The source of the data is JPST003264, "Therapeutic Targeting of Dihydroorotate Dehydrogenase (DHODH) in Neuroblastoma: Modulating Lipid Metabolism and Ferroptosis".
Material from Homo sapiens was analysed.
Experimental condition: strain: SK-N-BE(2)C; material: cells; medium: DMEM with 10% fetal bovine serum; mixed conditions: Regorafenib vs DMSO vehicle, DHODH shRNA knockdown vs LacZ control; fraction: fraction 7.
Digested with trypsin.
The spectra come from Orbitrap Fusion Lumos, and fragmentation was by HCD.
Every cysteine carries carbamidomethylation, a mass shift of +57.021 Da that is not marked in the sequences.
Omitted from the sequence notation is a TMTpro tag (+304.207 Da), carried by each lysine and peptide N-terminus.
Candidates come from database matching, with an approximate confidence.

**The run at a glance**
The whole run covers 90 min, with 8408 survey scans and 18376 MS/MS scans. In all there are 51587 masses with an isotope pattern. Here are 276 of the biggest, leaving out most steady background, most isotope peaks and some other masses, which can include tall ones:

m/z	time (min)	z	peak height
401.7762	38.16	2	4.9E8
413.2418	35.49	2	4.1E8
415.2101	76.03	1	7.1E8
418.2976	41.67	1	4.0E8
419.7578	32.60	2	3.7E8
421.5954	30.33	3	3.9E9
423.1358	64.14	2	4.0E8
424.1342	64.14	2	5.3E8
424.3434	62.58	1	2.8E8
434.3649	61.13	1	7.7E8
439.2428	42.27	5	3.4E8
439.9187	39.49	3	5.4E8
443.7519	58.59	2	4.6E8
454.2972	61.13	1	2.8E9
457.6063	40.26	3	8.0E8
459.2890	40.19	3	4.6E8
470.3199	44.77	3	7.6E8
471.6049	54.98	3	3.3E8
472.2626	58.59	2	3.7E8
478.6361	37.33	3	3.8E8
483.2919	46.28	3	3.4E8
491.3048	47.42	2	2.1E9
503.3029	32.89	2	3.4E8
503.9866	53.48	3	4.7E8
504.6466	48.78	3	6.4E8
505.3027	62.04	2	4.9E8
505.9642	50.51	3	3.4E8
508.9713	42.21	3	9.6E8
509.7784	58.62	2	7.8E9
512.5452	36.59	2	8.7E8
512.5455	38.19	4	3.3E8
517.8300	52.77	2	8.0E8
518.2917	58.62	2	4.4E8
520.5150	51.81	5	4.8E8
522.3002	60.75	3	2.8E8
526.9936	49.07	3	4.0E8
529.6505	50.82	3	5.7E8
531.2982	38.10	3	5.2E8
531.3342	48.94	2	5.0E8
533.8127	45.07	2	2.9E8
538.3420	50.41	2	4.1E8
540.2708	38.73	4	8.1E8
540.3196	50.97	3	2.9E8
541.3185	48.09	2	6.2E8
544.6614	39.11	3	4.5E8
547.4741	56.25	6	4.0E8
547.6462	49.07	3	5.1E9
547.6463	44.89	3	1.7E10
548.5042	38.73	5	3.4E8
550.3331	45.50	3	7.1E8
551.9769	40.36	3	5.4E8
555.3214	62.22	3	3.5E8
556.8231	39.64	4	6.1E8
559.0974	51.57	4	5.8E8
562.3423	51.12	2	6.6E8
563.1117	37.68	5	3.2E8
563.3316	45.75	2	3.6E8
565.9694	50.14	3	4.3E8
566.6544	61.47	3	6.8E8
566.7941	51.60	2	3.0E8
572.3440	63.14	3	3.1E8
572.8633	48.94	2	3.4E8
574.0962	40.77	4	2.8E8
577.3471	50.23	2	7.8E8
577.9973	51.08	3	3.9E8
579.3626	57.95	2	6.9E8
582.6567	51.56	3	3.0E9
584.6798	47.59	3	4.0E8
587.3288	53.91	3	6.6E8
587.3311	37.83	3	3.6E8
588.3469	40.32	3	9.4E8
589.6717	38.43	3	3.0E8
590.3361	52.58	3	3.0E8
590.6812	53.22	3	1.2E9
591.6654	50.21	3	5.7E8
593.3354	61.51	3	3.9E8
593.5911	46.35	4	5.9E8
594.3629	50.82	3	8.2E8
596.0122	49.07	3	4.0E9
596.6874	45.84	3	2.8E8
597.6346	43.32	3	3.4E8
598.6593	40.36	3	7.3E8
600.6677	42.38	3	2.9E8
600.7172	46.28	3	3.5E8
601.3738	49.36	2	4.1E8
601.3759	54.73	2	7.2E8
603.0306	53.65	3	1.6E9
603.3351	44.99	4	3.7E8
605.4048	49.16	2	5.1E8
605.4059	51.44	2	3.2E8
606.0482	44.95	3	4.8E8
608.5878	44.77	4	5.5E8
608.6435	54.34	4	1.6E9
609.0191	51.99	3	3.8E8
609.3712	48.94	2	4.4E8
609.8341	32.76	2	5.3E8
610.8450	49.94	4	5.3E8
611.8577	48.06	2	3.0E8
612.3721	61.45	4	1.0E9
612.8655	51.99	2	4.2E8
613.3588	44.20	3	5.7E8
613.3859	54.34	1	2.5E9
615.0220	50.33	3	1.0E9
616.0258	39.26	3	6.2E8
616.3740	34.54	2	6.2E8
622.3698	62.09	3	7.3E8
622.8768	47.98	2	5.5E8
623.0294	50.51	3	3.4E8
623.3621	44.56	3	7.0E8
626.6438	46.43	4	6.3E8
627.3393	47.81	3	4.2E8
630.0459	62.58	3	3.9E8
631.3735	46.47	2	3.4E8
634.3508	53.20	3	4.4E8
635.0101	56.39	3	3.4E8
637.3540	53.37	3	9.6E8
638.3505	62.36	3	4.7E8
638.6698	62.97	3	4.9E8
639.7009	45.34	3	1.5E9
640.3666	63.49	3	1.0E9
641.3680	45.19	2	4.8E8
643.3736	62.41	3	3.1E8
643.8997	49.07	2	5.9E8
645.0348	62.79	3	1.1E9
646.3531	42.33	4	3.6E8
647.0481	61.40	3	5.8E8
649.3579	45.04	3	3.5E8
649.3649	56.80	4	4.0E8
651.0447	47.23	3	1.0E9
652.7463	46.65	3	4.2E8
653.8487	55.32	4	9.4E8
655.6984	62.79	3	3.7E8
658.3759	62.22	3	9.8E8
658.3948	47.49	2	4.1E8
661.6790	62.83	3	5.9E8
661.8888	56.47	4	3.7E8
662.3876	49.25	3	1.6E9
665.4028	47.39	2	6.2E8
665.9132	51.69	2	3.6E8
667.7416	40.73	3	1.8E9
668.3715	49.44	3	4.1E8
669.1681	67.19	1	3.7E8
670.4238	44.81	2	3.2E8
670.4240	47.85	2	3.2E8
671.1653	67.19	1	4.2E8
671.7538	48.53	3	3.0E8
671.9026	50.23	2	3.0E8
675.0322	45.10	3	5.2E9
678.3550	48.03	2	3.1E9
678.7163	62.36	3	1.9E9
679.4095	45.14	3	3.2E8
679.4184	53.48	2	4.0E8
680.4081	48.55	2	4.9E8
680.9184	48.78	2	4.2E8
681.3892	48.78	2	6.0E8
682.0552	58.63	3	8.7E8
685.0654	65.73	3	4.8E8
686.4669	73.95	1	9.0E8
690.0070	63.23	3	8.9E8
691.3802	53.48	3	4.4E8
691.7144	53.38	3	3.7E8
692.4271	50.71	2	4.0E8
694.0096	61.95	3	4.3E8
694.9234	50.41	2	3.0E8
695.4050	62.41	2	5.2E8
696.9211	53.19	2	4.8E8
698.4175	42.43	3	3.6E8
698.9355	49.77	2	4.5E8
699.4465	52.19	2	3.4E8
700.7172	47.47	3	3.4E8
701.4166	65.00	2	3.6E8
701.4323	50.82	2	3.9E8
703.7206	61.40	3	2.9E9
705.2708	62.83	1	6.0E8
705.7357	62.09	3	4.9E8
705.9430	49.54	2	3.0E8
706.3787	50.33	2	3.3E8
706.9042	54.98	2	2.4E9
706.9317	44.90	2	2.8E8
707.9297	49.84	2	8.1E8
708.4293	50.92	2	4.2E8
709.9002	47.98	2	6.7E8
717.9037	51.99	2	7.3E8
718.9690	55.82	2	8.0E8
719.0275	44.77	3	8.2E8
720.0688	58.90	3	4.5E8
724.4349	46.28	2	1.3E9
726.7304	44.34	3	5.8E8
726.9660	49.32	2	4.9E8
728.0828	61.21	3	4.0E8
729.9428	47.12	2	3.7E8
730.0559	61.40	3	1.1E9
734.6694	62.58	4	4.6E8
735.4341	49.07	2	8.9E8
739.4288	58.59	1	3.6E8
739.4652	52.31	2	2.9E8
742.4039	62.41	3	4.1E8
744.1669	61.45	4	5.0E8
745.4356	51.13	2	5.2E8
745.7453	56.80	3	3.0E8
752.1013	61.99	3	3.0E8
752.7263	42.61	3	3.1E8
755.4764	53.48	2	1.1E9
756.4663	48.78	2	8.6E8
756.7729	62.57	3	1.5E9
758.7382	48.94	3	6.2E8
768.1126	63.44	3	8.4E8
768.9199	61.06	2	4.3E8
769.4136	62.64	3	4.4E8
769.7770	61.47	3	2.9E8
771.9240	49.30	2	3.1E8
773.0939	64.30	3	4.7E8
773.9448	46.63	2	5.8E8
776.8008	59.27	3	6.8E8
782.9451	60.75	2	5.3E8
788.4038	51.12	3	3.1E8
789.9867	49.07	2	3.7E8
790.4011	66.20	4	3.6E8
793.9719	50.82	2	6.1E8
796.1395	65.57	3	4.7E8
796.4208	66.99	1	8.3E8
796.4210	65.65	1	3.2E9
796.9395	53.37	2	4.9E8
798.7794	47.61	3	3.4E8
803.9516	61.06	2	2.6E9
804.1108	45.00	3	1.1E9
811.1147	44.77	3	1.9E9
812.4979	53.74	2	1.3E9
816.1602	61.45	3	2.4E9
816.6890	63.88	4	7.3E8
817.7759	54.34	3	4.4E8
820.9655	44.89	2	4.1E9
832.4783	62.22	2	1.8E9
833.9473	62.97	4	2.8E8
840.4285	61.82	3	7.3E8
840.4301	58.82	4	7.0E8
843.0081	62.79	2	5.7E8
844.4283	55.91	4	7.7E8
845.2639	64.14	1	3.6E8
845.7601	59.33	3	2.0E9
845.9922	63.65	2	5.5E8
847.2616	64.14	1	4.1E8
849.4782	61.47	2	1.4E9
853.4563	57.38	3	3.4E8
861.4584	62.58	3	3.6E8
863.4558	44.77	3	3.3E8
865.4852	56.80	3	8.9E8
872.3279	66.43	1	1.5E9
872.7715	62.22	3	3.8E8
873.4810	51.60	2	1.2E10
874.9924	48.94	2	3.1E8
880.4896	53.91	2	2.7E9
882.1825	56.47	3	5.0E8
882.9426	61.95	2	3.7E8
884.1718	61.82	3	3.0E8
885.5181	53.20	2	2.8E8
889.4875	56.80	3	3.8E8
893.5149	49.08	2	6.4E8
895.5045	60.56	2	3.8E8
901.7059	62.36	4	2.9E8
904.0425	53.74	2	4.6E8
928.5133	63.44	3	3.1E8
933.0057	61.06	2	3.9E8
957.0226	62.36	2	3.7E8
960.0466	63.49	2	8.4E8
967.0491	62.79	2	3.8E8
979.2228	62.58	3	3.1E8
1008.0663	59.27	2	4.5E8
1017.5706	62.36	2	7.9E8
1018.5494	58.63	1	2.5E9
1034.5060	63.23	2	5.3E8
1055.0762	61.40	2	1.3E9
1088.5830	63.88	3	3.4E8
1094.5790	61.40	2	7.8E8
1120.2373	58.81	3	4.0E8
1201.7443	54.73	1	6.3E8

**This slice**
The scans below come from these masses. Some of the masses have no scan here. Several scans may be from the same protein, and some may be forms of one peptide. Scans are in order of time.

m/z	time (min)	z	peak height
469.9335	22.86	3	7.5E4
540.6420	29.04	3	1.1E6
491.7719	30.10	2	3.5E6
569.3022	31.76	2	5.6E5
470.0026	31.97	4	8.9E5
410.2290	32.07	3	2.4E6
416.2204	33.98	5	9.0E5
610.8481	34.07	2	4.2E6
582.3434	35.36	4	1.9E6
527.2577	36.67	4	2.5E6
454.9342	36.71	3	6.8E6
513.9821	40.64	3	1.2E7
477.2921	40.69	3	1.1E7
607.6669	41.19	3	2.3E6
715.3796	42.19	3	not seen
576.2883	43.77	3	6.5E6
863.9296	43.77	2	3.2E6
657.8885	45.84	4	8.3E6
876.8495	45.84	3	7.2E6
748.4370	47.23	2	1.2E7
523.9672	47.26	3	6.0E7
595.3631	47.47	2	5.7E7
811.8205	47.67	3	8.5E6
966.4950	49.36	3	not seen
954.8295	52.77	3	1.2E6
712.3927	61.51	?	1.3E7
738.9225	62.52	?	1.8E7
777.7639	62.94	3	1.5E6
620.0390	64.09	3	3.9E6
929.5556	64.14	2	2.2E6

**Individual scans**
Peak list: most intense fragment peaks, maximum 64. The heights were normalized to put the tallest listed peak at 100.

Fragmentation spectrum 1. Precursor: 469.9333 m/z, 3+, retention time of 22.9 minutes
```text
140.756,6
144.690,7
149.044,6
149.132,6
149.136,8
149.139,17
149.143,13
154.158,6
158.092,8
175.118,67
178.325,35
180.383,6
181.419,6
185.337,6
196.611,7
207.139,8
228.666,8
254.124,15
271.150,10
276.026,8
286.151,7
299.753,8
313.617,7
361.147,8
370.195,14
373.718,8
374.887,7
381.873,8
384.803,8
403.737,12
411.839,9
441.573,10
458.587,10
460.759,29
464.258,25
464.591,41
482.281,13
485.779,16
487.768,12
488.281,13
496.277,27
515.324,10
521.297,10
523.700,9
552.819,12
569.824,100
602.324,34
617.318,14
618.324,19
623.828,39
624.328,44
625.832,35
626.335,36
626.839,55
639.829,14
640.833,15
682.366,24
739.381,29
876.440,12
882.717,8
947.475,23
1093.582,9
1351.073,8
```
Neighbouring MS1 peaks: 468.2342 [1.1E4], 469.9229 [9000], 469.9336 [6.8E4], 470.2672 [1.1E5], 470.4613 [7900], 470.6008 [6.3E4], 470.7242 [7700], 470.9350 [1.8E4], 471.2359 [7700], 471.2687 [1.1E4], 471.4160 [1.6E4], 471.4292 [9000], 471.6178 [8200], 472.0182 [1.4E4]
Marked peaks: y1-NH3 = 158.092 | y1 = 175.118 | y2-H2O = 286.151 | y6 2+ = 370.195 | b4 2+ = 403.737 | b5 2+ = 460.759 | parent-NH3 3+ = 464.258 | parent-NH3 3+ 13C = 464.591 | b6-NH3 2+ = 487.768 | y4 = 488.281 | b6 2+ = 496.277 | b2-NH3 = 515.324 | b7 2+ = 552.819 | y5 = 602.324 | y6 = 739.381 | y7 = 876.440 | y8 = 947.475
Possible identities:
- RAHHNALER (high, 99%)
From: Protein max (MAX, P61244)

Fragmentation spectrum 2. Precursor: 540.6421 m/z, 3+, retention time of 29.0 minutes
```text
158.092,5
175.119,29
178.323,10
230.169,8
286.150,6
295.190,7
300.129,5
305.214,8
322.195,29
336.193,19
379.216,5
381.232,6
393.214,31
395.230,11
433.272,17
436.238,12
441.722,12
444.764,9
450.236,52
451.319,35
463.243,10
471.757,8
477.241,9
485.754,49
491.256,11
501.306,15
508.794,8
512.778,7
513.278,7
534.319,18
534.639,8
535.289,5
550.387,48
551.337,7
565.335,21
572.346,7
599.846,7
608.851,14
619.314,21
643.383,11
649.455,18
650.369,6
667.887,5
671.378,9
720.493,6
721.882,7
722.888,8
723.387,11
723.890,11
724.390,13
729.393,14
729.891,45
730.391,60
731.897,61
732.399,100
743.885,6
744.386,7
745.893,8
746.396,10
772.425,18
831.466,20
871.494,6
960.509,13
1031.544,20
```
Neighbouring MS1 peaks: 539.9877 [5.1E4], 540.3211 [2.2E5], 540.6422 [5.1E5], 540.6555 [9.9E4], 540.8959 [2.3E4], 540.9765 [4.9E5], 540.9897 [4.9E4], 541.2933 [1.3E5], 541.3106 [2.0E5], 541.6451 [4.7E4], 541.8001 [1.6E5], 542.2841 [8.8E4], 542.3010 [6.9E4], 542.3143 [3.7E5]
Marked peaks: y1-NH3 = 158.092 | y1 = 175.119 | y2-NH3 = 286.150 | b2 2+ = 295.190 | whole tag = 305.214 | b3-NH3 2+ = 322.195 | b4 2+ = 395.230 | b1 = 433.272 | b5 2+ = 444.764 | y8-H2O 2+ = 471.757 | y4 = 491.256 | b6 2+ = 501.306 | parent-H2O 3+ = 534.639 | b7 2+ = 565.335 | b2-NH3 = 572.346 | b8-H2O 2+ = 599.846 | b8 2+ = 608.851 | y5 = 619.314 | b3-NH3 = 643.383 | b9-H2O 2+ = 650.369 | y6 = 732.399 | b4-NH3 = 772.425 | y7 = 831.466 | b5-NH3 = 871.494 | y8 = 960.509 | y9 = 1031.544
Possible identities:
- QRAEVLQSTQR (high, 99%)
From: Protein PRRC2C (PRRC2C, Q9Y520)

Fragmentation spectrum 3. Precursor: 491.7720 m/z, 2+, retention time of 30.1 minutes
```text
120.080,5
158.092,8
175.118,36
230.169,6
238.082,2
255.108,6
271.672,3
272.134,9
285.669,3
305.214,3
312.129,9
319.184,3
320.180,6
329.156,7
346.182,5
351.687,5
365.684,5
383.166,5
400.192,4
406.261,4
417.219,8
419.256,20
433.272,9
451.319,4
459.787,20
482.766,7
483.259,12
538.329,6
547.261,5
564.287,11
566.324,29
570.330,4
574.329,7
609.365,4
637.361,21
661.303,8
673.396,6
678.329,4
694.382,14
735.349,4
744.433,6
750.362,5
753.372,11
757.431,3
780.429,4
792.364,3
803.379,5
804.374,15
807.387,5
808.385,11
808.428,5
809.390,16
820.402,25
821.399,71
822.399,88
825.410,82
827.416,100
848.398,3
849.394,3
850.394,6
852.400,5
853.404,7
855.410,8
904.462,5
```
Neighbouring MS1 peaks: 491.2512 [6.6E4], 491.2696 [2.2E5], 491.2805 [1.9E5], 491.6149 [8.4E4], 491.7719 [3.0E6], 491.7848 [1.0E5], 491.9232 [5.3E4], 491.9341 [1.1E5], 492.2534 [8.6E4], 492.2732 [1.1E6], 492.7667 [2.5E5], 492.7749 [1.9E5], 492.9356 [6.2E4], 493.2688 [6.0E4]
Marked peaks: immonium F = 120.080 | y1-NH3 = 158.092 | y1 = 175.118 | y3-NH3 = 272.134 | whole tag = 305.214 | y4-NH3 = 329.156 | y4 = 346.182 | b2 = 433.272 | parent-H2O 2+ = 482.766 | parent-NH3 2+ = 483.259 | a4 = 609.365 | b4 = 637.361 | b5 = 694.382 | a7 = 780.429 | b7 = 808.428
Possible identities:
- AGGFGGGR (fairly high, 90%)
From: Keratin, type II cytoskeletal 2 oral (KRT76, Q01546) (or a close relative), a common contaminant
Probably mixed in: AGHCAVAINTR, charge 3, m/z 491.93; its peaks: b3 = 570.330 | y5 = 574.329 | y6 = 673.396 | y7 = 744.433 | y8 = 904.462

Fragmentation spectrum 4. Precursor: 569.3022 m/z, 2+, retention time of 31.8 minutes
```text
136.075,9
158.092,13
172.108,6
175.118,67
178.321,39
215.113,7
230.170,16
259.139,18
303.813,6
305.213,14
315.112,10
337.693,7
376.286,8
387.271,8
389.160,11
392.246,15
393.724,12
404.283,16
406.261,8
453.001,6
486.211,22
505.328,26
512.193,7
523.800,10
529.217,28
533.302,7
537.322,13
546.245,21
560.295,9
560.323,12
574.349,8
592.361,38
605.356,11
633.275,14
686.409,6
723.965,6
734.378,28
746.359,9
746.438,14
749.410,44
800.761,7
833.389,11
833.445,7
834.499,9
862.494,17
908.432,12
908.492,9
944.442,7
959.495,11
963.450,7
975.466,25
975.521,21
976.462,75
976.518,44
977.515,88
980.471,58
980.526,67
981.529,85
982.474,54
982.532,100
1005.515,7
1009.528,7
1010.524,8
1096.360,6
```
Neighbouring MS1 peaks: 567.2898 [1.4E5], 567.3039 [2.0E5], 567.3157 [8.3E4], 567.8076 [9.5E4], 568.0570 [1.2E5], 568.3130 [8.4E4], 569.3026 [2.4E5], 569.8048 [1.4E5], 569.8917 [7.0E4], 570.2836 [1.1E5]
Marked peaks: y1-NH3 = 158.092 | y1 = 175.118 | y2-NH3 = 215.113 | whole tag = 305.213 | b1 = 392.246 | b2 = 505.328 | y5-NH3 = 529.217 | y5 = 546.245 | parent-H2O 2+ = 560.295 | b3-H2O = 574.349 | b3 = 592.361 | y6 = 633.275 | y7 = 746.359 | b5 = 746.438
Possible identities:
- SLSPGCGR (high, 99%)
From: Ubiquitin conjugation factor E4 B (UBE4B, O95155)

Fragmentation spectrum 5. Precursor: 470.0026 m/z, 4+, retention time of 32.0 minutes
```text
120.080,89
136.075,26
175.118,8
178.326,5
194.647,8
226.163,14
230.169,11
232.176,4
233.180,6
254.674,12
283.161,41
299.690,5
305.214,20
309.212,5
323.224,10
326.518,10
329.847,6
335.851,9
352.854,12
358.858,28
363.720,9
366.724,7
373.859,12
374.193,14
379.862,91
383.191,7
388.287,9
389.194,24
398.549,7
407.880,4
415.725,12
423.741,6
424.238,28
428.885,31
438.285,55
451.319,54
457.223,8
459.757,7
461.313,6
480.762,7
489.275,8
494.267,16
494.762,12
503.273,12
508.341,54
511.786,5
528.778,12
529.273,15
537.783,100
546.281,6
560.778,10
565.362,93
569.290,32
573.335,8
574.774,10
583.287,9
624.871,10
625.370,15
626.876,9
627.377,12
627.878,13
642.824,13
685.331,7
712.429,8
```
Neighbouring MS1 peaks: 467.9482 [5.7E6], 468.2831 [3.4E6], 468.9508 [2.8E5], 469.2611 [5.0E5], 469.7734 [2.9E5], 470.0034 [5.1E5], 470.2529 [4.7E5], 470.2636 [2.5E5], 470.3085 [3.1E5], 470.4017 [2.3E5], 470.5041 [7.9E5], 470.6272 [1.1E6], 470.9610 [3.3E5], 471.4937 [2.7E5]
Marked peaks: immonium F = 120.080 | y1 2+ = 226.163 | y2 2+ = 254.674 | b4 3+ = 283.161 | whole tag = 305.214 | b2 2+ = 309.212 | b6 3+ = 335.851 | b3 2+ = 366.724 | b7 3+ = 389.194 | b4-NH3 2+ = 415.725 | b4 2+ = 424.238 | y1 = 451.319 | b9 3+ = 457.223 | b5 2+ = 459.757 | b1 = 461.313 | b6-H2O 2+ = 494.267 | b6-NH3 2+ = 494.762 | b6 2+ = 503.273 | y2 = 508.341 | y3 = 565.362 | b7-NH3 2+ = 574.774 | b7 2+ = 583.287 | b9 2+ = 685.331 | y4 = 712.429
Possible identities:
- RRDDASCFGGK (high, 99%)
From: Splicing regulator ARVCF (ARVCF, O00192)

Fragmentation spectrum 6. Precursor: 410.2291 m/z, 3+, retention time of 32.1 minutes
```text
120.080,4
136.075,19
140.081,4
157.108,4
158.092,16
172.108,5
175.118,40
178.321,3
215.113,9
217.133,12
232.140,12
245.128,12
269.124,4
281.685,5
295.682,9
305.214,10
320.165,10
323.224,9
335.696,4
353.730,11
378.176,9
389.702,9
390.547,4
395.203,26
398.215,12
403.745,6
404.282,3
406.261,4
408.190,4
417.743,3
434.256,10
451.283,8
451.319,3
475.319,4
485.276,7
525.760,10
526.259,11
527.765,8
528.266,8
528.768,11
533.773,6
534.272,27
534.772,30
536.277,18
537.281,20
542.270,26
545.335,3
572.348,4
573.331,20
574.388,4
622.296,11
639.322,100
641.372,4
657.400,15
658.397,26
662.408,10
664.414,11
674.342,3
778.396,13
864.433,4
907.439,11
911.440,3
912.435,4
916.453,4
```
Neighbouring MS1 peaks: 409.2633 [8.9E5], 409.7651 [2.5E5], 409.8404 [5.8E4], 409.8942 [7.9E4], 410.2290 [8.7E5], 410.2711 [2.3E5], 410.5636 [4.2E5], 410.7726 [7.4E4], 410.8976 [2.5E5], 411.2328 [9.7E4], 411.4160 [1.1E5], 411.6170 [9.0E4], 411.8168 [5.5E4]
Marked peaks: immonium F = 120.080 | immonium Y = 136.075 | y1-H2O = 157.108 | y1-NH3 = 158.092 | y1 = 175.118 | y2-NH3 = 215.113 | internal-PF-CO = 217.133 | y2 = 232.140 | internal-PF = 245.128 | b2 2+ = 295.682 | whole tag = 305.214 | y5 2+ = 320.165 | b3-NH3 2+ = 335.696 | y3-NH3 = 378.176 | y6-NH3 2+ = 389.702 | y3 = 395.203 | y6 2+ = 398.215 | a1 = 406.261 | internal-PFY = 408.190 | b4 2+ = 417.743 | b1 = 434.256 | y4 = 542.270 | b2-H2O = 572.348 | b2-NH3 = 573.331 | y5-NH3 = 622.296 | y5 = 639.322 | y6-NH3 = 778.396
Possible identities:
- ERPFYGR (high, 99%)
From: Nucleoside diphosphate kinase 3 (NME3, Q13232)

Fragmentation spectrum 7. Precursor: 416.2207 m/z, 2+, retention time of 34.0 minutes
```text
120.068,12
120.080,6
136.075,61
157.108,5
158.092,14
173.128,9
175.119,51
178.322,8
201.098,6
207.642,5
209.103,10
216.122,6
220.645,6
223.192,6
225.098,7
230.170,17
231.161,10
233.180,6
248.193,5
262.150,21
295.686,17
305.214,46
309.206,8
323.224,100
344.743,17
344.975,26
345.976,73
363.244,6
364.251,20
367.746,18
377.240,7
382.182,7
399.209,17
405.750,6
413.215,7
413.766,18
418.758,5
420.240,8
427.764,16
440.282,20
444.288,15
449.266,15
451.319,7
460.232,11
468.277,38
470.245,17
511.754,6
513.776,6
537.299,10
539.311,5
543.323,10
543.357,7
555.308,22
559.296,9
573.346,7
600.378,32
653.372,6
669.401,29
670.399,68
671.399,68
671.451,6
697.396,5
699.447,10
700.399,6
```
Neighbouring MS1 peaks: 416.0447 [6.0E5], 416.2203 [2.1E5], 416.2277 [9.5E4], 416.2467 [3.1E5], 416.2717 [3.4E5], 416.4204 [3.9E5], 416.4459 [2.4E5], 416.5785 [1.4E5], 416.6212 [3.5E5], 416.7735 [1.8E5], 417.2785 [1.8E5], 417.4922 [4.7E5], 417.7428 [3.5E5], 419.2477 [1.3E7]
Marked peaks: none made
Possible identities: unassigned

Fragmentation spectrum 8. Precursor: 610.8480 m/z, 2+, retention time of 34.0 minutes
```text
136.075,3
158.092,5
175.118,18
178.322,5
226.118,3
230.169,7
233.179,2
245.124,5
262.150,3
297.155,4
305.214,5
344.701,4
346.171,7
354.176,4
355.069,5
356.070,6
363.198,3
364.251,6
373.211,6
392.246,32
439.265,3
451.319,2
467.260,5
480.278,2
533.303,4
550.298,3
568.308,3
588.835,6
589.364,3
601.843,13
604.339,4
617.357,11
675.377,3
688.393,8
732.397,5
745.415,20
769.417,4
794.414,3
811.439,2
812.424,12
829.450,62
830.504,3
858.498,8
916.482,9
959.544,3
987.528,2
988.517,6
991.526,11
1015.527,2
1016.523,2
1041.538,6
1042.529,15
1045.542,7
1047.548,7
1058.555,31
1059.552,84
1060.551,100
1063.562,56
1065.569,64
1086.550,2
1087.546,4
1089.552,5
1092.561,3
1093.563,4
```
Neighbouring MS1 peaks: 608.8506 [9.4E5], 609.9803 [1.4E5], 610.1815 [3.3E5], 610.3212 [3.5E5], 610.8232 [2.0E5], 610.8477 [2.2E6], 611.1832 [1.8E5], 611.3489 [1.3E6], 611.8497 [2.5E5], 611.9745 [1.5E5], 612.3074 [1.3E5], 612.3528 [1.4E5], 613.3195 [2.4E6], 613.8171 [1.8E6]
Marked peaks: y1-NH3 = 158.092 | y1 = 175.118 | internal-PGA = 226.118 | y2-NH3 = 245.124 | y2 = 262.150 | internal-PGAA = 297.155 | whole tag = 305.214 | y3-NH3 = 346.171 | internal-PGAAG = 354.176 | y3 = 363.198 | a1 = 364.251 | b1 = 392.246 | internal-PGAAGL = 467.260 | y5 = 533.303 | a4 = 589.364 | parent-H2O 2+ = 601.843 | y6 = 604.339 | b4 = 617.357 | y7 = 675.377 | b5 = 688.393 | y8 = 732.397 | b6 = 745.415 | y9-H2O = 811.439 | y9-NH3 = 812.424 | y9 = 829.450 | a7 = 830.504 | b7 = 858.498 | b8 = 959.544
Possible identities:
- SPGAAGLTSR (high, 99%)
From: HCLS1-binding protein 3 (HS1BP3, Q53T59)

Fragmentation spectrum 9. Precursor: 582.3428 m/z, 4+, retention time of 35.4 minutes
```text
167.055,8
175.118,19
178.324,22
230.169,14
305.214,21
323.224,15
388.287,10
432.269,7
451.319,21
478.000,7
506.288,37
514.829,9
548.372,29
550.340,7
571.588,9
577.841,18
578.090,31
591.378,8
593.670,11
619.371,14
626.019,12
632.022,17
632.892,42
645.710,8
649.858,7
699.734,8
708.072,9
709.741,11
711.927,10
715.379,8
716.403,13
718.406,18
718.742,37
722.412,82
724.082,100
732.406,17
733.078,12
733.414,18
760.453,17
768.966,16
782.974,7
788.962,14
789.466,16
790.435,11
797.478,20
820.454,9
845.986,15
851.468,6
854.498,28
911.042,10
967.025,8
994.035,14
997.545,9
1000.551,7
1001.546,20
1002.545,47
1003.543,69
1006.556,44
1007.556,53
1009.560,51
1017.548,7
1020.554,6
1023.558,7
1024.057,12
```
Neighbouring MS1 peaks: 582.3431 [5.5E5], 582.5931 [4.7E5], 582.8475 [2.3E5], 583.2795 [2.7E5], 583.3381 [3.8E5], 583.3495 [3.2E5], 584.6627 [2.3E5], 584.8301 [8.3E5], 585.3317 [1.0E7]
Marked peaks: whole tag = 305.214 | y1 = 451.319 | b2 = 506.288 | y6 2+ = 514.829 | y2 = 548.372 | parent-H2O 4+ = 577.841 | parent-NH3 4+ = 578.090 | a3 = 591.378 | b14 3+ = 593.670 | b3 = 619.371 | b15 3+ = 626.019 | y8-NH3 2+ = 632.892 | y15 3+ = 645.710 | b10 2+ = 649.858 | y10-NH3 2+ = 711.927 | b4 = 733.414 | y11-NH3 2+ = 760.453 | y11 2+ = 768.966 | y12-NH3 2+ = 788.962 | y12-NH3 2+ 13C = 789.466 | b5 = 790.435 | y12 2+ = 797.478 | y13-NH3 2+ = 845.986 | y13 2+ = 854.498 | y14 2+ = 911.042
Possible identities:
- SNINGPGTPRPLNRPK (high, 99%)
From: Serine/threonine-protein phosphatase 4 regulatory subunit 2 (PPP4R2, Q9NY27)

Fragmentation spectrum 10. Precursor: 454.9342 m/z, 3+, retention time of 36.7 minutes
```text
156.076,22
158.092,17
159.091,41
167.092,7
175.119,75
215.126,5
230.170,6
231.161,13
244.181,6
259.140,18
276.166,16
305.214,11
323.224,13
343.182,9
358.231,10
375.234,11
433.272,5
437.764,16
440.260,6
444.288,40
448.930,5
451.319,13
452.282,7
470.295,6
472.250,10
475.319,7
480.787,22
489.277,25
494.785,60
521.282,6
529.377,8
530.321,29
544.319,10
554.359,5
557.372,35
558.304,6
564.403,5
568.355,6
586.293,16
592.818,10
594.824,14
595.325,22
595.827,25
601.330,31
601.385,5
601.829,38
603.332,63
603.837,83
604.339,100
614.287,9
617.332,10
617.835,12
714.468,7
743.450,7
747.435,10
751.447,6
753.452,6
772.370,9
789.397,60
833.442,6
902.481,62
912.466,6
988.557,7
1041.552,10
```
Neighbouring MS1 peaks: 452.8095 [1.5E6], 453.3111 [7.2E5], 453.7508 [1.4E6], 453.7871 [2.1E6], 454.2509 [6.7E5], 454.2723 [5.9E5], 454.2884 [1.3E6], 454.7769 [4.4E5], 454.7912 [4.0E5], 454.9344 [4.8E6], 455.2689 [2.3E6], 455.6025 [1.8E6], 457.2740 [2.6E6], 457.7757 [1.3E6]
Marked peaks: y1-NH3 = 158.092 | immonium W = 159.091 | y1 = 175.119 | b1 2+ = 231.161 | y2-NH3 = 259.140 | y2 = 276.166 | whole tag = 305.214 | y3 = 375.234 | b4 2+ = 437.764 | parent-H2O 3+ = 448.930 | y4-NH3 = 472.250 | y4 = 489.277 | b5 2+ = 494.785 | b6 2+ = 544.319 | b2-NH3 = 557.372 | y5-NH3 = 586.293 | b3-NH3 = 743.450 | y6-NH3 = 772.370 | y6 = 789.397 | y7 = 902.481 | b5 = 988.557
Possible identities:
- RIWNNVTR (high, 99%)
From: Valine--tRNA ligase (VARS1, P26640)

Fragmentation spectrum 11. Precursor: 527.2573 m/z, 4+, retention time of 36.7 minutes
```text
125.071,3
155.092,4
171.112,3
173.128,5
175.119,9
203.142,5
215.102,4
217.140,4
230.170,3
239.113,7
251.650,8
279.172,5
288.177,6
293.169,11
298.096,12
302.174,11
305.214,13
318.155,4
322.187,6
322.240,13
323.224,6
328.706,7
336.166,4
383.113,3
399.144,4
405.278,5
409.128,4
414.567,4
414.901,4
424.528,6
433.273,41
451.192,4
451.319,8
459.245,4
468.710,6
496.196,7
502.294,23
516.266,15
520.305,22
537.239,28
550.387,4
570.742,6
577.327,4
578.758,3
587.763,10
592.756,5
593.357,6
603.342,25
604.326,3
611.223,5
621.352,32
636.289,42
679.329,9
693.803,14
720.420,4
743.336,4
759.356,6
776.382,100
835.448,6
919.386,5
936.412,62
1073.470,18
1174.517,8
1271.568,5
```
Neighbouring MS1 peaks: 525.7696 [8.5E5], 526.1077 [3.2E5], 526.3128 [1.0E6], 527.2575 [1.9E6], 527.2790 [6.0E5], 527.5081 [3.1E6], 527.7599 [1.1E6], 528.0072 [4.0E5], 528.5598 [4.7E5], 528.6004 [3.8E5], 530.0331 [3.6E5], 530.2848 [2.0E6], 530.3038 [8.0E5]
Marked peaks: y1 = 175.119 | internal-VD = 215.102 | internal-TH = 239.113 | internal-HC = 298.096 | whole tag = 305.214 | internal-PTH-H2O = 318.155 | y2 = 322.187 | internal-PTH = 336.166 | internal-THC = 399.144 | a1 = 405.278 | y10 3+ = 424.528 | b1 = 433.273 | internal-DPTH = 451.192 | y3 = 459.245 | y7 2+ = 468.710 | internal-PTHC = 496.196 | b2-H2O = 502.294 | y4 = 516.266 | b2 = 520.305 | y8 2+ = 537.239 | y9-H2O 2+ = 578.758 | y9 2+ = 587.763 | a3 = 593.357 | b3-H2O = 603.342 | b3-NH3 = 604.326 | b3 = 621.352 | y10 2+ = 636.289 | y5 = 679.329 | y11 2+ = 693.803 | b4 = 720.420 | y12 2+ = 743.336 | y6-NH3 = 759.356 | y6 = 776.382 | b5 = 835.448 | y7-NH3 = 919.386 | y7 = 936.412 | y8 = 1073.470 | y9 = 1174.517 | y10 = 1271.568
Possible identities:
- QSTVDPTHCPYGHFR (high, 99%)
From: Protein O-mannose kinase (POMK, Q9H5K3)

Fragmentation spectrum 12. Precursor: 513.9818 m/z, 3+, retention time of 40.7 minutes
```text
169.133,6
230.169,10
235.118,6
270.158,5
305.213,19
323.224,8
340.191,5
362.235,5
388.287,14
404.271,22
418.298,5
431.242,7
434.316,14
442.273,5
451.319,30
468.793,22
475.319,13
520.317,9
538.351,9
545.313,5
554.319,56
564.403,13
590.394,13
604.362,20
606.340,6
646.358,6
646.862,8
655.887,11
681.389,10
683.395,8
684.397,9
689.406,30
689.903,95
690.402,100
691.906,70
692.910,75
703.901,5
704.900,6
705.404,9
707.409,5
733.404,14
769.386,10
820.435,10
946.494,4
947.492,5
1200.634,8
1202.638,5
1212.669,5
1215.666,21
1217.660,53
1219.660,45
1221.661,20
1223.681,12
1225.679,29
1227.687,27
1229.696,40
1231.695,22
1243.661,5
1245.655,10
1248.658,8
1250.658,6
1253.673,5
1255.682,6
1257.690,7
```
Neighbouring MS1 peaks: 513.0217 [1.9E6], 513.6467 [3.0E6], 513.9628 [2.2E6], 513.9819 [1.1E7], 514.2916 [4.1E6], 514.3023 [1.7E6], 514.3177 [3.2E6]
Marked peaks: whole tag = 305.213 | b1 = 362.235 | y4 2+ = 404.271 | y1 = 451.319 | y5 2+ = 468.793 | b2 = 475.319 | b7 2+ = 545.313 | y2-NH3 = 590.394 | b3 = 604.362 | a4 = 705.404 | b4 = 733.404 | b5 = 820.435
Possible identities:
- GIEESLRK (fairly high, 90%)
From: Hydroxyacyl-coenzyme A dehydrogenase, mitochondrial (HADH, Q16836)

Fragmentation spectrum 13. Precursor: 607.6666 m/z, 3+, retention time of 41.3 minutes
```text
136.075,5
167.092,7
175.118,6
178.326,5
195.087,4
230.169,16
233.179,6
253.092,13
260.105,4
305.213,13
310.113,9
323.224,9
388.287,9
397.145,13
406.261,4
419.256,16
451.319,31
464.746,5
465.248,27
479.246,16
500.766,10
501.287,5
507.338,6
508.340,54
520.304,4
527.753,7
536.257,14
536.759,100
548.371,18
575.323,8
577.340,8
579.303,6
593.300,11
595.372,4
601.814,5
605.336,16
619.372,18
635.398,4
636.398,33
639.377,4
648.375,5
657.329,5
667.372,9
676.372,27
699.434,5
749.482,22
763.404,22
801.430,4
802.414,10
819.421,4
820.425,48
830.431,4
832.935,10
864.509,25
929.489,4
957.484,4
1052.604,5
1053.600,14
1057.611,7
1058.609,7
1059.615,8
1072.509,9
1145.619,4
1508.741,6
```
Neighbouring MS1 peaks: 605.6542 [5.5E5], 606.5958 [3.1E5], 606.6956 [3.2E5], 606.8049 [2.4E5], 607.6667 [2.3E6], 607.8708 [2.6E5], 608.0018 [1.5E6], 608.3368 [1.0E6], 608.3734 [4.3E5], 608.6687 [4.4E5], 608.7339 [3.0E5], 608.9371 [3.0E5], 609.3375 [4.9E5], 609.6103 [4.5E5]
Marked peaks: internal-GH-CO = 167.092 | internal-GH = 195.087 | internal-HD = 253.092 | whole tag = 305.213 | internal-GHD = 310.113 | internal-SGHD = 397.145 | b1 = 419.256 | y1 = 451.319 | b6 2+ = 479.246 | y6 2+ = 501.287 | y2 = 508.340 | b7-H2O 2+ = 527.753 | b7 2+ = 536.759 | a2 = 577.340 | b8 2+ = 593.300 | b2 = 605.336 | y3-NH3 = 619.372 | y3 = 636.398 | a3 = 648.375 | b9 2+ = 657.329 | b3 = 676.372 | y4 = 749.482 | b4 = 763.404 | b5-H2O = 802.414 | b5 = 820.425 | y5 = 864.509 | a6 = 929.489 | b6 = 957.484 | b7 = 1072.509 | y8 = 1145.619
Possible identities:
- NWASGHDLQGK (high, 99%)
From: NADH dehydrogenase [ubiquinone] 1 alpha subcomplex subunit 7 (NDUFA7, O95182)

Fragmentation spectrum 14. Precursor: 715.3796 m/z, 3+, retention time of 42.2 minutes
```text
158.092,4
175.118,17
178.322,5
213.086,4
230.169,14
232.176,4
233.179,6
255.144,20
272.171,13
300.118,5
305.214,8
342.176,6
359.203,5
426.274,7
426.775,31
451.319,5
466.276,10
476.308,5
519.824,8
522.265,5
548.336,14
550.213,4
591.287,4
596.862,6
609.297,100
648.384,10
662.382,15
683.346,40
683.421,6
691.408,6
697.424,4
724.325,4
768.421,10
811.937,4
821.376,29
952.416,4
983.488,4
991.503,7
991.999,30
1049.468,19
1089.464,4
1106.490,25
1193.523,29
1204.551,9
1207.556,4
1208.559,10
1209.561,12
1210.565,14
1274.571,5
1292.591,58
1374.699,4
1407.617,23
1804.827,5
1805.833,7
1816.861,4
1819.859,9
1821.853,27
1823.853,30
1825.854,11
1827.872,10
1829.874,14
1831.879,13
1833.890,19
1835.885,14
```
Marked peaks: y1-NH3 = 158.092 | y1 = 175.118 | internal-PD = 213.086 | y2-NH3 = 255.144 | y2 = 272.171 | internal-PDS = 300.118 | whole tag = 305.214 | y3-NH3 = 342.176 | y3 = 359.203 | b2 2+ = 426.775 | b3 2+ = 476.308 | b4 2+ = 519.824 | y4 = 522.265 | b5 2+ = 548.336 | internal-PDSYS = 550.213 | y5-H2O = 591.287 | b6 2+ = 596.862 | y5 = 609.297 | b7 2+ = 662.382 | y6 = 724.325 | b9 2+ = 768.421 | b10 2+ = 811.937 | y7 = 821.376 | y8 = 952.416 | y9 = 1049.468 | y10-NH3 = 1089.464 | y10 = 1106.490 | y11 = 1193.523 | y12-H2O = 1274.571 | y12 = 1292.591 | y13 = 1407.617
Possible identities:
- KDVSGPMPDSYSPR (high, 99%)
From: Valine--tRNA ligase (VARS1, P26640)

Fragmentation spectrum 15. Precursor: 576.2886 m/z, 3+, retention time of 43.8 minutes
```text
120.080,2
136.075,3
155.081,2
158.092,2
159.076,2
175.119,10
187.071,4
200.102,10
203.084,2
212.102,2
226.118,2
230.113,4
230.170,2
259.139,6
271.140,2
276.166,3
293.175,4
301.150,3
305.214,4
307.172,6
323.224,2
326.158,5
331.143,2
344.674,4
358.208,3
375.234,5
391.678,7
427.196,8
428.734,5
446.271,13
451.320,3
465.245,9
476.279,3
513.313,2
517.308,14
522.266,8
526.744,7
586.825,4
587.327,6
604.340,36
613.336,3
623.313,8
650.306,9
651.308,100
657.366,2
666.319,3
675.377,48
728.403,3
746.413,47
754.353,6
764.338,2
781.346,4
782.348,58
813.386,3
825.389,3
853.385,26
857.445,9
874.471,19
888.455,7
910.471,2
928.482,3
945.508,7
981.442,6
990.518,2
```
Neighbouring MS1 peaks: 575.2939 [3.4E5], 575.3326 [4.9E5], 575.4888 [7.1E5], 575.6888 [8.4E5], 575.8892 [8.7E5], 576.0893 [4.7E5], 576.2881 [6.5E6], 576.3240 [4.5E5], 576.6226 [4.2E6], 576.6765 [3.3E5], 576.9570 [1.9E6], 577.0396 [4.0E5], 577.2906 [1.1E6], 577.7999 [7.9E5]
Marked peaks: y1-NH3 = 158.092 | internal-AS = 159.076 | y1 = 175.119 | internal-GE = 187.071 | internal-AQ = 200.102 | internal-MA = 203.084 | internal-AAS-H2O = 212.102 | internal-AAS = 230.113 | y2-NH3 = 259.139 | internal-AQA = 271.140 | y2 = 276.166 | internal-AASA = 301.150 | whole tag = 305.214 | internal-MAQ = 331.143 | y3-NH3 = 358.208 | y3 = 375.234 | y9-H2O 2+ = 428.734 | y4 = 446.271 | b1 = 465.245 | y5 = 517.308 | b2 = 522.266 | y6 = 604.340 | a3 = 623.313 | b3 = 651.308 | y7-H2O = 657.366 | y7 = 675.377 | y8-H2O = 728.403 | y8 = 746.413 | a4 = 754.353 | b4-H2O = 764.338 | b4 = 782.348 | a5 = 825.389 | b5 = 853.385 | y9-NH3 = 857.445 | y9 = 874.471 | y10-NH3 = 928.482 | y10 = 945.508 | b6 = 981.442
Possible identities:
- CGEMAQAASAAVTR (high, 99%)
From: Valine--tRNA ligase (VARS1, P26640)
Probably mixed in: GGGHILPYDQPLR, charge 3, m/z 576.32; its peaks: b3 = 476.279 | y4 = 513.313 | b4 = 613.336 | y7 = 888.455

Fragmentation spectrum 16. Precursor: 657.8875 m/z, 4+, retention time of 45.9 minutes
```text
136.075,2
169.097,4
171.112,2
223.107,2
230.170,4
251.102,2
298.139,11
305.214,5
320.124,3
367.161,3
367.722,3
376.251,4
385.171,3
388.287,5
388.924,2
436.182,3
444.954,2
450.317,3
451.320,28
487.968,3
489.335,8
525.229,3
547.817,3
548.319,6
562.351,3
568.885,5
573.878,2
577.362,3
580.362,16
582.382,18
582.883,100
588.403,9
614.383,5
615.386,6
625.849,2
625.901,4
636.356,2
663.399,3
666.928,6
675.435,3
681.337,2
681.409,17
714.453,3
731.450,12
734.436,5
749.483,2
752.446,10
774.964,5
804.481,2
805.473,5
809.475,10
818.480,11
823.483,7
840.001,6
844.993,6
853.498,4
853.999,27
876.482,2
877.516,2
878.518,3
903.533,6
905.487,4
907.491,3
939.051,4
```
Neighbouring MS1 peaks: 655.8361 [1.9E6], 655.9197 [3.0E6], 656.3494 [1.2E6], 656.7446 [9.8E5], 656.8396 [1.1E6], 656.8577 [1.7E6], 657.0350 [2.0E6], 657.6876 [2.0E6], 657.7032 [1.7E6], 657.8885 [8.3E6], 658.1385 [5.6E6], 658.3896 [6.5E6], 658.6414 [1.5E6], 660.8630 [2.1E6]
Marked peaks: internal-PA = 169.097 | internal-AV = 171.112 | internal-PAE = 298.139 | whole tag = 305.214 | y4-H2O 2+ = 367.722 | b1 = 376.251 | internal-PAES = 385.171 | y1 = 451.320 | b2 = 489.335 | y2-H2O = 562.351 | b6-H2O 2+ = 573.878 | internal-SGK = 577.362 | y2 = 580.362 | b6 2+ = 582.883 | b3 = 588.403 | y3-H2O = 663.399 | b8 2+ = 666.928 | b4 = 675.435 | y3 = 681.409 | b9 2+ = 731.450 | y4-H2O = 734.436 | y4 = 752.446 | b10 2+ = 774.964 | y5-H2O = 805.473 | b11-H2O 2+ = 809.475 | b11 2+ = 818.480 | y5 = 823.483 | b12-H2O 2+ = 844.993 | b12 2+ = 853.999 | b13 2+ = 903.533 | b14 2+ = 939.051
Possible identities:
- ALVSGKPAESSAVAATEK (high, 99%)
From: NADH dehydrogenase [ubiquinone] 1 alpha subcomplex subunit 7 (NDUFA7, O95182)

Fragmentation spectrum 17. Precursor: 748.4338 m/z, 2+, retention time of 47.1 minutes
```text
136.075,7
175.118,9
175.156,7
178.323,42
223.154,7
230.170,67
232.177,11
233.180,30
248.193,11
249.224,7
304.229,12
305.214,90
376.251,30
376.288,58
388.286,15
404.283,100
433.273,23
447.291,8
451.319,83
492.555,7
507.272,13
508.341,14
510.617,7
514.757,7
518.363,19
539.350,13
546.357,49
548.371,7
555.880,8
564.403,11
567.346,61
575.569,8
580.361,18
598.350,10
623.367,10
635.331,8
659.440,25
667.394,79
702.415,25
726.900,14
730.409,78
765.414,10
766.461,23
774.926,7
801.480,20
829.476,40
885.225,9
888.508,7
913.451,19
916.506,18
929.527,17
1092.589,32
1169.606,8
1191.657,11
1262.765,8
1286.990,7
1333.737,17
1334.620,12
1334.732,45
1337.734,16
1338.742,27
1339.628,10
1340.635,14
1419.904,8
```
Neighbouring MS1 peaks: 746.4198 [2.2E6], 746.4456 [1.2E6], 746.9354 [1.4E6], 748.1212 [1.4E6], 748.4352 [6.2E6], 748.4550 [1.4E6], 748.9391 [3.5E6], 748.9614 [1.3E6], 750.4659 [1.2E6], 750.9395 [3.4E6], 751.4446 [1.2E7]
Marked peaks: immonium Y = 136.075 | whole tag = 305.214 | a1 = 376.288 | b1 = 404.283 | y1 = 451.319 | a2 = 539.350 | b2 = 567.346 | y2 = 580.361 | y3 = 667.394 | a3 = 702.415 | b3 = 730.409 | y4 = 766.461 | a4 = 801.480 | b4 = 829.476 | b5 = 916.506 | y5 = 929.527 | y6 = 1092.589
Possible identities:
- VYYVSEK (high, 99%)
From: 60S ribosome subunit biogenesis protein NIP7 homolog (NIP7, Q9Y221)

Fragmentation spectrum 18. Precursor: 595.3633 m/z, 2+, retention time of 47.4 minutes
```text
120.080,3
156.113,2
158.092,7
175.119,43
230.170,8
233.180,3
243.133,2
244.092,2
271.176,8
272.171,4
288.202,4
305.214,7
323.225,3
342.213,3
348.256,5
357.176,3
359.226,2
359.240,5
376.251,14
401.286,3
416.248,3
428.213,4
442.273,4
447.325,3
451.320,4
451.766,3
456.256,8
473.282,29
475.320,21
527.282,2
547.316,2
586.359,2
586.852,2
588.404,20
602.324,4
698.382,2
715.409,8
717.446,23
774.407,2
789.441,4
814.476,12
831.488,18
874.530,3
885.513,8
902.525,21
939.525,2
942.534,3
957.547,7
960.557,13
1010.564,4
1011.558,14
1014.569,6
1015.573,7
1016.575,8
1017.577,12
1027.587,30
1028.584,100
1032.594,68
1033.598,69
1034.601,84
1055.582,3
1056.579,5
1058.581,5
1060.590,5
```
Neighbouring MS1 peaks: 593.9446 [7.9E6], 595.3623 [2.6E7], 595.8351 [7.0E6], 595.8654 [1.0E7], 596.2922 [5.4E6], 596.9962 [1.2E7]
Marked peaks: y1-NH3 = 158.092 | y1 = 175.119 | y2-NH3 = 271.176 | y2 = 288.202 | whole tag = 305.214 | y3-NH3 = 342.213 | a1 = 348.256 | internal-LEN = 357.176 | y3 = 359.240 | b1 = 376.251 | internal-LENA = 428.213 | a2 = 447.325 | y4-NH3 = 456.256 | y4 = 473.282 | b2 = 475.320 | parent-H2O 2+ = 586.359 | parent-NH3 2+ = 586.852 | b3 = 588.404 | y5 = 602.324 | y6-NH3 = 698.382 | y6 = 715.409 | b4 = 717.446 | y7 = 814.476 | b5 = 831.488 | a6 = 874.530 | b6 = 902.525
Possible identities:
- AVLENALR (high, 99%)
From: Ubiquitin recognition factor in ER-associated degradation protein 1 (UFD1, Q92890)

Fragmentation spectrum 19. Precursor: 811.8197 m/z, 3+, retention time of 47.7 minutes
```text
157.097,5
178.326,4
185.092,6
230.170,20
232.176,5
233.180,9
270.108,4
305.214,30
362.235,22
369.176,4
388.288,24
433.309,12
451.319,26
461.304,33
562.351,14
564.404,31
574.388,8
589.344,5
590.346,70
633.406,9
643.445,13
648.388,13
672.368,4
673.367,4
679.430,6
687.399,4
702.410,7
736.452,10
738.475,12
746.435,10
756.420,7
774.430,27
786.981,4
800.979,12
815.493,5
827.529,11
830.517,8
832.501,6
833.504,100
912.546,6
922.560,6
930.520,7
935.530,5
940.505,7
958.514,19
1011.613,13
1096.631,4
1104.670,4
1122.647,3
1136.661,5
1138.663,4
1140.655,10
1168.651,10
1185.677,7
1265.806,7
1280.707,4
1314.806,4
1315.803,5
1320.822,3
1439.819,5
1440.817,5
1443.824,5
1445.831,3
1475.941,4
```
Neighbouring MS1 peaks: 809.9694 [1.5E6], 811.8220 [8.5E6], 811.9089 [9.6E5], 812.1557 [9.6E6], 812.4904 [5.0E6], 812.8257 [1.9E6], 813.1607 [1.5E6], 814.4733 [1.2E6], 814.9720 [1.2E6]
Marked peaks: internal-PS-CO = 157.097 | internal-PS = 185.092 | internal-PGD = 270.108 | whole tag = 305.214 | b1 = 362.235 | internal-PSPS = 369.176 | a2 = 433.309 | y1 = 451.319 | b2 = 461.304 | a3 = 562.351 | y2 = 564.404 | b3 = 590.346 | y6 2+ = 633.406 | internal-PIK = 643.445 | y3 = 679.430 | b4 = 687.399 | internal-KPGD = 702.410 | y4 = 736.452 | y8 2+ = 738.475 | a5 = 746.435 | b5-H2O = 756.420 | b5 = 774.430 | b10 2+ = 800.979 | y5-H2O = 815.493 | internal-PSPIK = 827.529 | y10 2+ = 830.517 | y5 = 833.504 | internal-PIKPGD = 912.546 | y12 2+ = 922.560 | a7 = 930.520 | b13 2+ = 935.530 | b7-H2O = 940.505 | b7 = 958.514 | a9 = 1140.655 | b9 = 1168.651 | y6 = 1265.806 | y8 = 1475.941
Possible identities:
- GVEPSPSPIKPGDIK (high, 99%)
From: Ubiquitin recognition factor in ER-associated degradation protein 1 (UFD1, Q92890)

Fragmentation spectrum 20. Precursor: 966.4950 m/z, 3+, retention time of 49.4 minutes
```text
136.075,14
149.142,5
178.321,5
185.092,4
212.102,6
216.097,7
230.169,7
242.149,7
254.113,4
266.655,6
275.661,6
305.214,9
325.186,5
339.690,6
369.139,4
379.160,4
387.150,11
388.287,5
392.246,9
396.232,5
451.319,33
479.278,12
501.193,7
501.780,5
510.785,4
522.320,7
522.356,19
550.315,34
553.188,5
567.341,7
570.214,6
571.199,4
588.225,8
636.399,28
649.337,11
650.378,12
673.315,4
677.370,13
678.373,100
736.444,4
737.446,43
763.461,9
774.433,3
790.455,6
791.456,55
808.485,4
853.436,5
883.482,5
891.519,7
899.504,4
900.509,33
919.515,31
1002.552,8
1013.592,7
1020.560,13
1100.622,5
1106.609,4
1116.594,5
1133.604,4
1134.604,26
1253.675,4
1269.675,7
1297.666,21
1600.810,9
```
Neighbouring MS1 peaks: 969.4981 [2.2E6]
Marked peaks: immonium Y = 136.075 | internal-PS = 185.092 | internal-TN = 216.097 | internal-QL = 242.149 | whole tag = 305.214 | internal-TNY = 379.160 | internal-PSSD = 387.150 | b1 = 392.246 | y1 = 451.319 | b2 = 479.278 | internal-PSSDN = 501.193 | a3 = 522.320 | y2 = 522.356 | b3 = 550.315 | internal-PSSDNS = 588.225 | y3 = 636.399 | a4 = 650.378 | b4 = 678.373 | y4 = 737.446 | a5 = 763.461 | b5-NH3 = 774.433 | b5 = 791.456 | y5-NH3 = 883.482 | a6 = 891.519 | y5 = 900.509 | b6 = 919.515 | b7-H2O = 1002.552 | y6 = 1013.592 | b7 = 1020.560 | y7 = 1100.622 | a8 = 1106.609 | b8-H2O = 1116.594 | b8 = 1134.604 | a9 = 1269.675 | b9 = 1297.666 | y12 = 1600.810
Possible identities:
- SSAQLQTNYPSSDNSLYTNAK (high, 99%)
From: Protein max (MAX, P61244)

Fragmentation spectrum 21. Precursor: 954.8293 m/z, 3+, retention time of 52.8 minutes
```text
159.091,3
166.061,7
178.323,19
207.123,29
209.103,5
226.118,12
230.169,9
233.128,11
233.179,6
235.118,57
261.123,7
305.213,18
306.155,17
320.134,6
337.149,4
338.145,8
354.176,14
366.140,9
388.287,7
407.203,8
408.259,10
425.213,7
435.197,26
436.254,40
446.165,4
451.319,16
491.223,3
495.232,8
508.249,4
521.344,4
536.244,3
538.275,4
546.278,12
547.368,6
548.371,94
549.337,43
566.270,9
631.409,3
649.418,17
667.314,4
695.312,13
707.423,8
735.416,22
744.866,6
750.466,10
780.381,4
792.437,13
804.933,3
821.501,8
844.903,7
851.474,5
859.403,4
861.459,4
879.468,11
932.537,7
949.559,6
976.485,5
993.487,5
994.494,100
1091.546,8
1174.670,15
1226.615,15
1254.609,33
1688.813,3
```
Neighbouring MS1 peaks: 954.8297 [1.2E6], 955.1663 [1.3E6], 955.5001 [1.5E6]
Marked peaks: immonium W = 159.091 | internal-PH-CO = 207.123 | internal-HA = 209.103 | internal-PQ = 226.118 | internal-PY-CO = 233.128 | internal-PH = 235.118 | internal-PY = 261.123 | whole tag = 305.213 | internal-PHA = 306.155 | internal-HAE-H2O = 320.134 | internal-HAE = 338.145 | internal-PQQ = 354.176 | a1 = 408.259 | internal-PQQA = 425.213 | internal-PHAE = 435.197 | b1 = 436.254 | internal-WGSD = 446.165 | y1 = 451.319 | internal-PYPH = 495.232 | a2 = 521.344 | y2 = 548.371 | b2 = 549.337 | internal-PYPHA = 566.270 | y3-H2O = 631.409 | y3 = 649.418 | internal-PYPHAE = 695.312 | a3 = 707.423 | b3 = 735.416 | b10 2+ = 744.866 | y4 = 750.466 | b11 2+ = 780.381 | b4 = 792.437 | y12 2+ = 804.933 | y5 = 821.501 | b12 2+ = 844.903 | a5 = 851.474 | b5-H2O = 861.459 | b5 = 879.468 | y6-NH3 = 932.537 | y6 = 949.559 | b6-H2O = 976.485 | b6 = 994.494 | b7 = 1091.546 | y8 = 1174.670 | a8 = 1226.615 | b8 = 1254.609 | b12 = 1688.813
Possible identities:
- MLWGSDPYPHAEPQQATTPK (high, 99%)
From: Protein PRRC2C (PRRC2C, Q9Y520)

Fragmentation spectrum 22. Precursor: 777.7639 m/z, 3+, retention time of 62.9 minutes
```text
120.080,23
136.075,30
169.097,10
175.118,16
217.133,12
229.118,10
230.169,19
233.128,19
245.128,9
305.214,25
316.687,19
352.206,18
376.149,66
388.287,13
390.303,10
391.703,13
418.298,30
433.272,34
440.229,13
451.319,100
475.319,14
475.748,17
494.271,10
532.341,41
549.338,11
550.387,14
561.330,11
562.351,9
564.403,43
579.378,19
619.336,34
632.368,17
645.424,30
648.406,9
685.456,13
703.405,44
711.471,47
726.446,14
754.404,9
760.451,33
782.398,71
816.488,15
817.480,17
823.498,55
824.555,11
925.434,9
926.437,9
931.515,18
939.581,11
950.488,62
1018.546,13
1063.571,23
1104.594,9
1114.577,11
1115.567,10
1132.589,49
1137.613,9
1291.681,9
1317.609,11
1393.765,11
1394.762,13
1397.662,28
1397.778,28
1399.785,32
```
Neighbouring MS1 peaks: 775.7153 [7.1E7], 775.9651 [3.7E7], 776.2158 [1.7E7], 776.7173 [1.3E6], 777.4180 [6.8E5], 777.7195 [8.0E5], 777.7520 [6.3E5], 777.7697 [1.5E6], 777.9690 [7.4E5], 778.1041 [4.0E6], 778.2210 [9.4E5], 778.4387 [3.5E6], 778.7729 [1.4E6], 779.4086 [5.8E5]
Marked peaks: immonium F = 120.080 | immonium Y = 136.075 | whole tag = 305.214 | internal-PYD = 376.149 | b1 = 433.272 | y1 = 451.319 | b2 = 532.341 | y2 = 564.403 | b3 = 645.424 | y3 = 711.471 | b4 = 760.451 | b5 = 817.480 | y4 = 824.555 | b6 = 931.515 | y5 = 939.581 | b7 = 1018.546 | a8 = 1104.594 | b8-H2O = 1114.577 | b8-NH3 = 1115.567 | b8 = 1132.589
Possible identities:
- QVLDGNSNPYDIFLK (high, 99%)
From: Discoidin domain-containing receptor 2 (DDR2, Q16832)

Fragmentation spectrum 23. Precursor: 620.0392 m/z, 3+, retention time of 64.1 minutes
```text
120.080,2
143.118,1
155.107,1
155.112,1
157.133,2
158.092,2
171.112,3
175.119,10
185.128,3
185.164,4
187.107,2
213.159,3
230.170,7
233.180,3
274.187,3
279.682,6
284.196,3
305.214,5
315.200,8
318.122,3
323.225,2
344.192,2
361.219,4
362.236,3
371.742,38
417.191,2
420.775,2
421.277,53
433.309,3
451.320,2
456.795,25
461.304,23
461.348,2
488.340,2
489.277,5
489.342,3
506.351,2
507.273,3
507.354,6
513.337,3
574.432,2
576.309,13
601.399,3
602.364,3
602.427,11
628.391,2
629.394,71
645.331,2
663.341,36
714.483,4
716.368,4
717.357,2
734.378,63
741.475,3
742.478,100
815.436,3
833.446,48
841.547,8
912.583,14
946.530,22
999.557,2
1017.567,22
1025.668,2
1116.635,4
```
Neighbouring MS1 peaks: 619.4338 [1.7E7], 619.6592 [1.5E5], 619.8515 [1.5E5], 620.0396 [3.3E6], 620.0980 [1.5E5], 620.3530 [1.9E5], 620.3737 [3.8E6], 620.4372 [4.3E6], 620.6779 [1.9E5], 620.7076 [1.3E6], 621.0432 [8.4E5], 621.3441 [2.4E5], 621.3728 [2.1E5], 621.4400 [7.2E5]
Marked peaks: internal-VA-CO = 143.118 | internal-AL-CO = 157.133 | y1-NH3 = 158.092 | internal-VA = 171.112 | y1 = 175.119 | internal-AL = 185.128 | internal-LV-CO = 185.164 | internal-SV = 187.107 | internal-LV = 213.159 | y2 = 274.187 | internal-ALV = 284.196 | whole tag = 305.214 | y3-NH3 = 344.192 | y3 = 361.219 | b1 = 362.236 | a2 = 433.309 | b2 = 461.304 | y4 = 489.277 | y5 = 576.309 | a4 = 601.399 | b4 = 629.394 | y6-H2O = 645.331 | y6 = 663.341 | a5 = 714.483 | y7-H2O = 716.368 | y7-NH3 = 717.357 | y7 = 734.378 | b5 = 742.478 | y8-H2O = 815.436 | y8 = 833.446 | b6 = 841.547 | b7 = 912.583 | y9 = 946.530 | y10-H2O = 999.557 | y10 = 1017.567 | b8 = 1025.668 | y11 = 1116.635
Possible identities:
- GVPALVALVASSQSVR (high, 99%)
From: Splicing regulator ARVCF (ARVCF, O00192)

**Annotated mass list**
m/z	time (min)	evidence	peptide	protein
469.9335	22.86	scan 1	RAHHNALER	MAX
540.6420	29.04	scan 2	QRAEVLQSTQR	PRRC2C
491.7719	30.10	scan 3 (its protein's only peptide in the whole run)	AGGFGGGR	KRT76 (or a close relative), a contaminant (rests on one peptide)
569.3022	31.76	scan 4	SLSPGCGR	UBE4B
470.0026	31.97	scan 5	RRDDASCFGGK	ARVCF
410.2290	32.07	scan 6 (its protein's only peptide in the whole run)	ERPFYGR	NME3 (rests on one peptide)
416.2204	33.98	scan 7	no label	-
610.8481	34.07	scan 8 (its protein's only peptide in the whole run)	SPGAAGLTSR	HS1BP3 (rests on one peptide)
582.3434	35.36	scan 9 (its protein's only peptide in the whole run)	SNINGPGTPRPLNRPK	PPP4R2 (rests on one peptide)
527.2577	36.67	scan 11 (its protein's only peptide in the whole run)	QSTVDPTHCPYGHFR	POMK (rests on one peptide)
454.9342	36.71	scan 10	RIWNNVTR	VARS1
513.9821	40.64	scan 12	GIEESLRK	HADH
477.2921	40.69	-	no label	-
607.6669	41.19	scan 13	NWASGHDLQGK	NDUFA7
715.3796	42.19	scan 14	KDVSGPMPDSYSPR	VARS1
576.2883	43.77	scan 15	CGEMAQAASAAVTR	VARS1
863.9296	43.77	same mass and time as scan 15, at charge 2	CGEMAQAASAAVTR	VARS1
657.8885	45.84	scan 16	ALVSGKPAESSAVAATEK	NDUFA7
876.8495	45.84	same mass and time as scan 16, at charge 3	ALVSGKPAESSAVAATEK	NDUFA7
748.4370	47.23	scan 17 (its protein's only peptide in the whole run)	VYYVSEK	NIP7 (rests on one peptide)
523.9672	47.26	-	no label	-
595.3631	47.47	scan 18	AVLENALR	UFD1
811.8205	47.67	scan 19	GVEPSPSPIKPGDIK	UFD1
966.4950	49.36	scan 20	SSAQLQTNYPSSDNSLYTNAK	MAX
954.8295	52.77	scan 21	MLWGSDPYPHAEPQQATTPK	PRRC2C
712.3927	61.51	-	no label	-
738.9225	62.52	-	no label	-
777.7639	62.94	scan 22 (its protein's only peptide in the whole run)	QVLDGNSNPYDIFLK	DDR2 (rests on one peptide)
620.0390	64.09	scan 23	GVPALVALVASSQSVR	ARVCF
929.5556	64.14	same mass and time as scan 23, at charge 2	GVPALVALVASSQSVR	ARVCF

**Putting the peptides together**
- Scans 1 and 20: 2 peptides of Protein max (MAX, P61244). These scans cover residues 25-33 and 107-127 of its 160 residues.
- Scans 2 and 21: 2 peptides of Protein PRRC2C (PRRC2C, Q9Y520). These scans cover residues 805-824 and 2813-2823 of its 2896 residues.
- Scans 5 and 23: 2 peptides of Splicing regulator ARVCF (ARVCF, O00192). These scans cover residues 610-620 and 802-817 of its 962 residues.
- Scans 10, 14 and 15: 3 peptides of Valine--tRNA ligase (VARS1, P26640). These scans cover residues 182-189, 290-303 and 682-695 of its 1264 residues.
- Scans 13 and 16: 2 peptides of NADH dehydrogenase [ubiquinone] 1 alpha subcomplex subunit 7 (NDUFA7, O95182). These scans cover residues 13-23 and 75-92 of its 113 residues.
- Scans 18 and 19: 2 peptides of Ubiquitin recognition factor in ER-associated degradation protein 1 (UFD1, Q92890). These scans cover residues 140-147 and 241-255 of its 307 residues.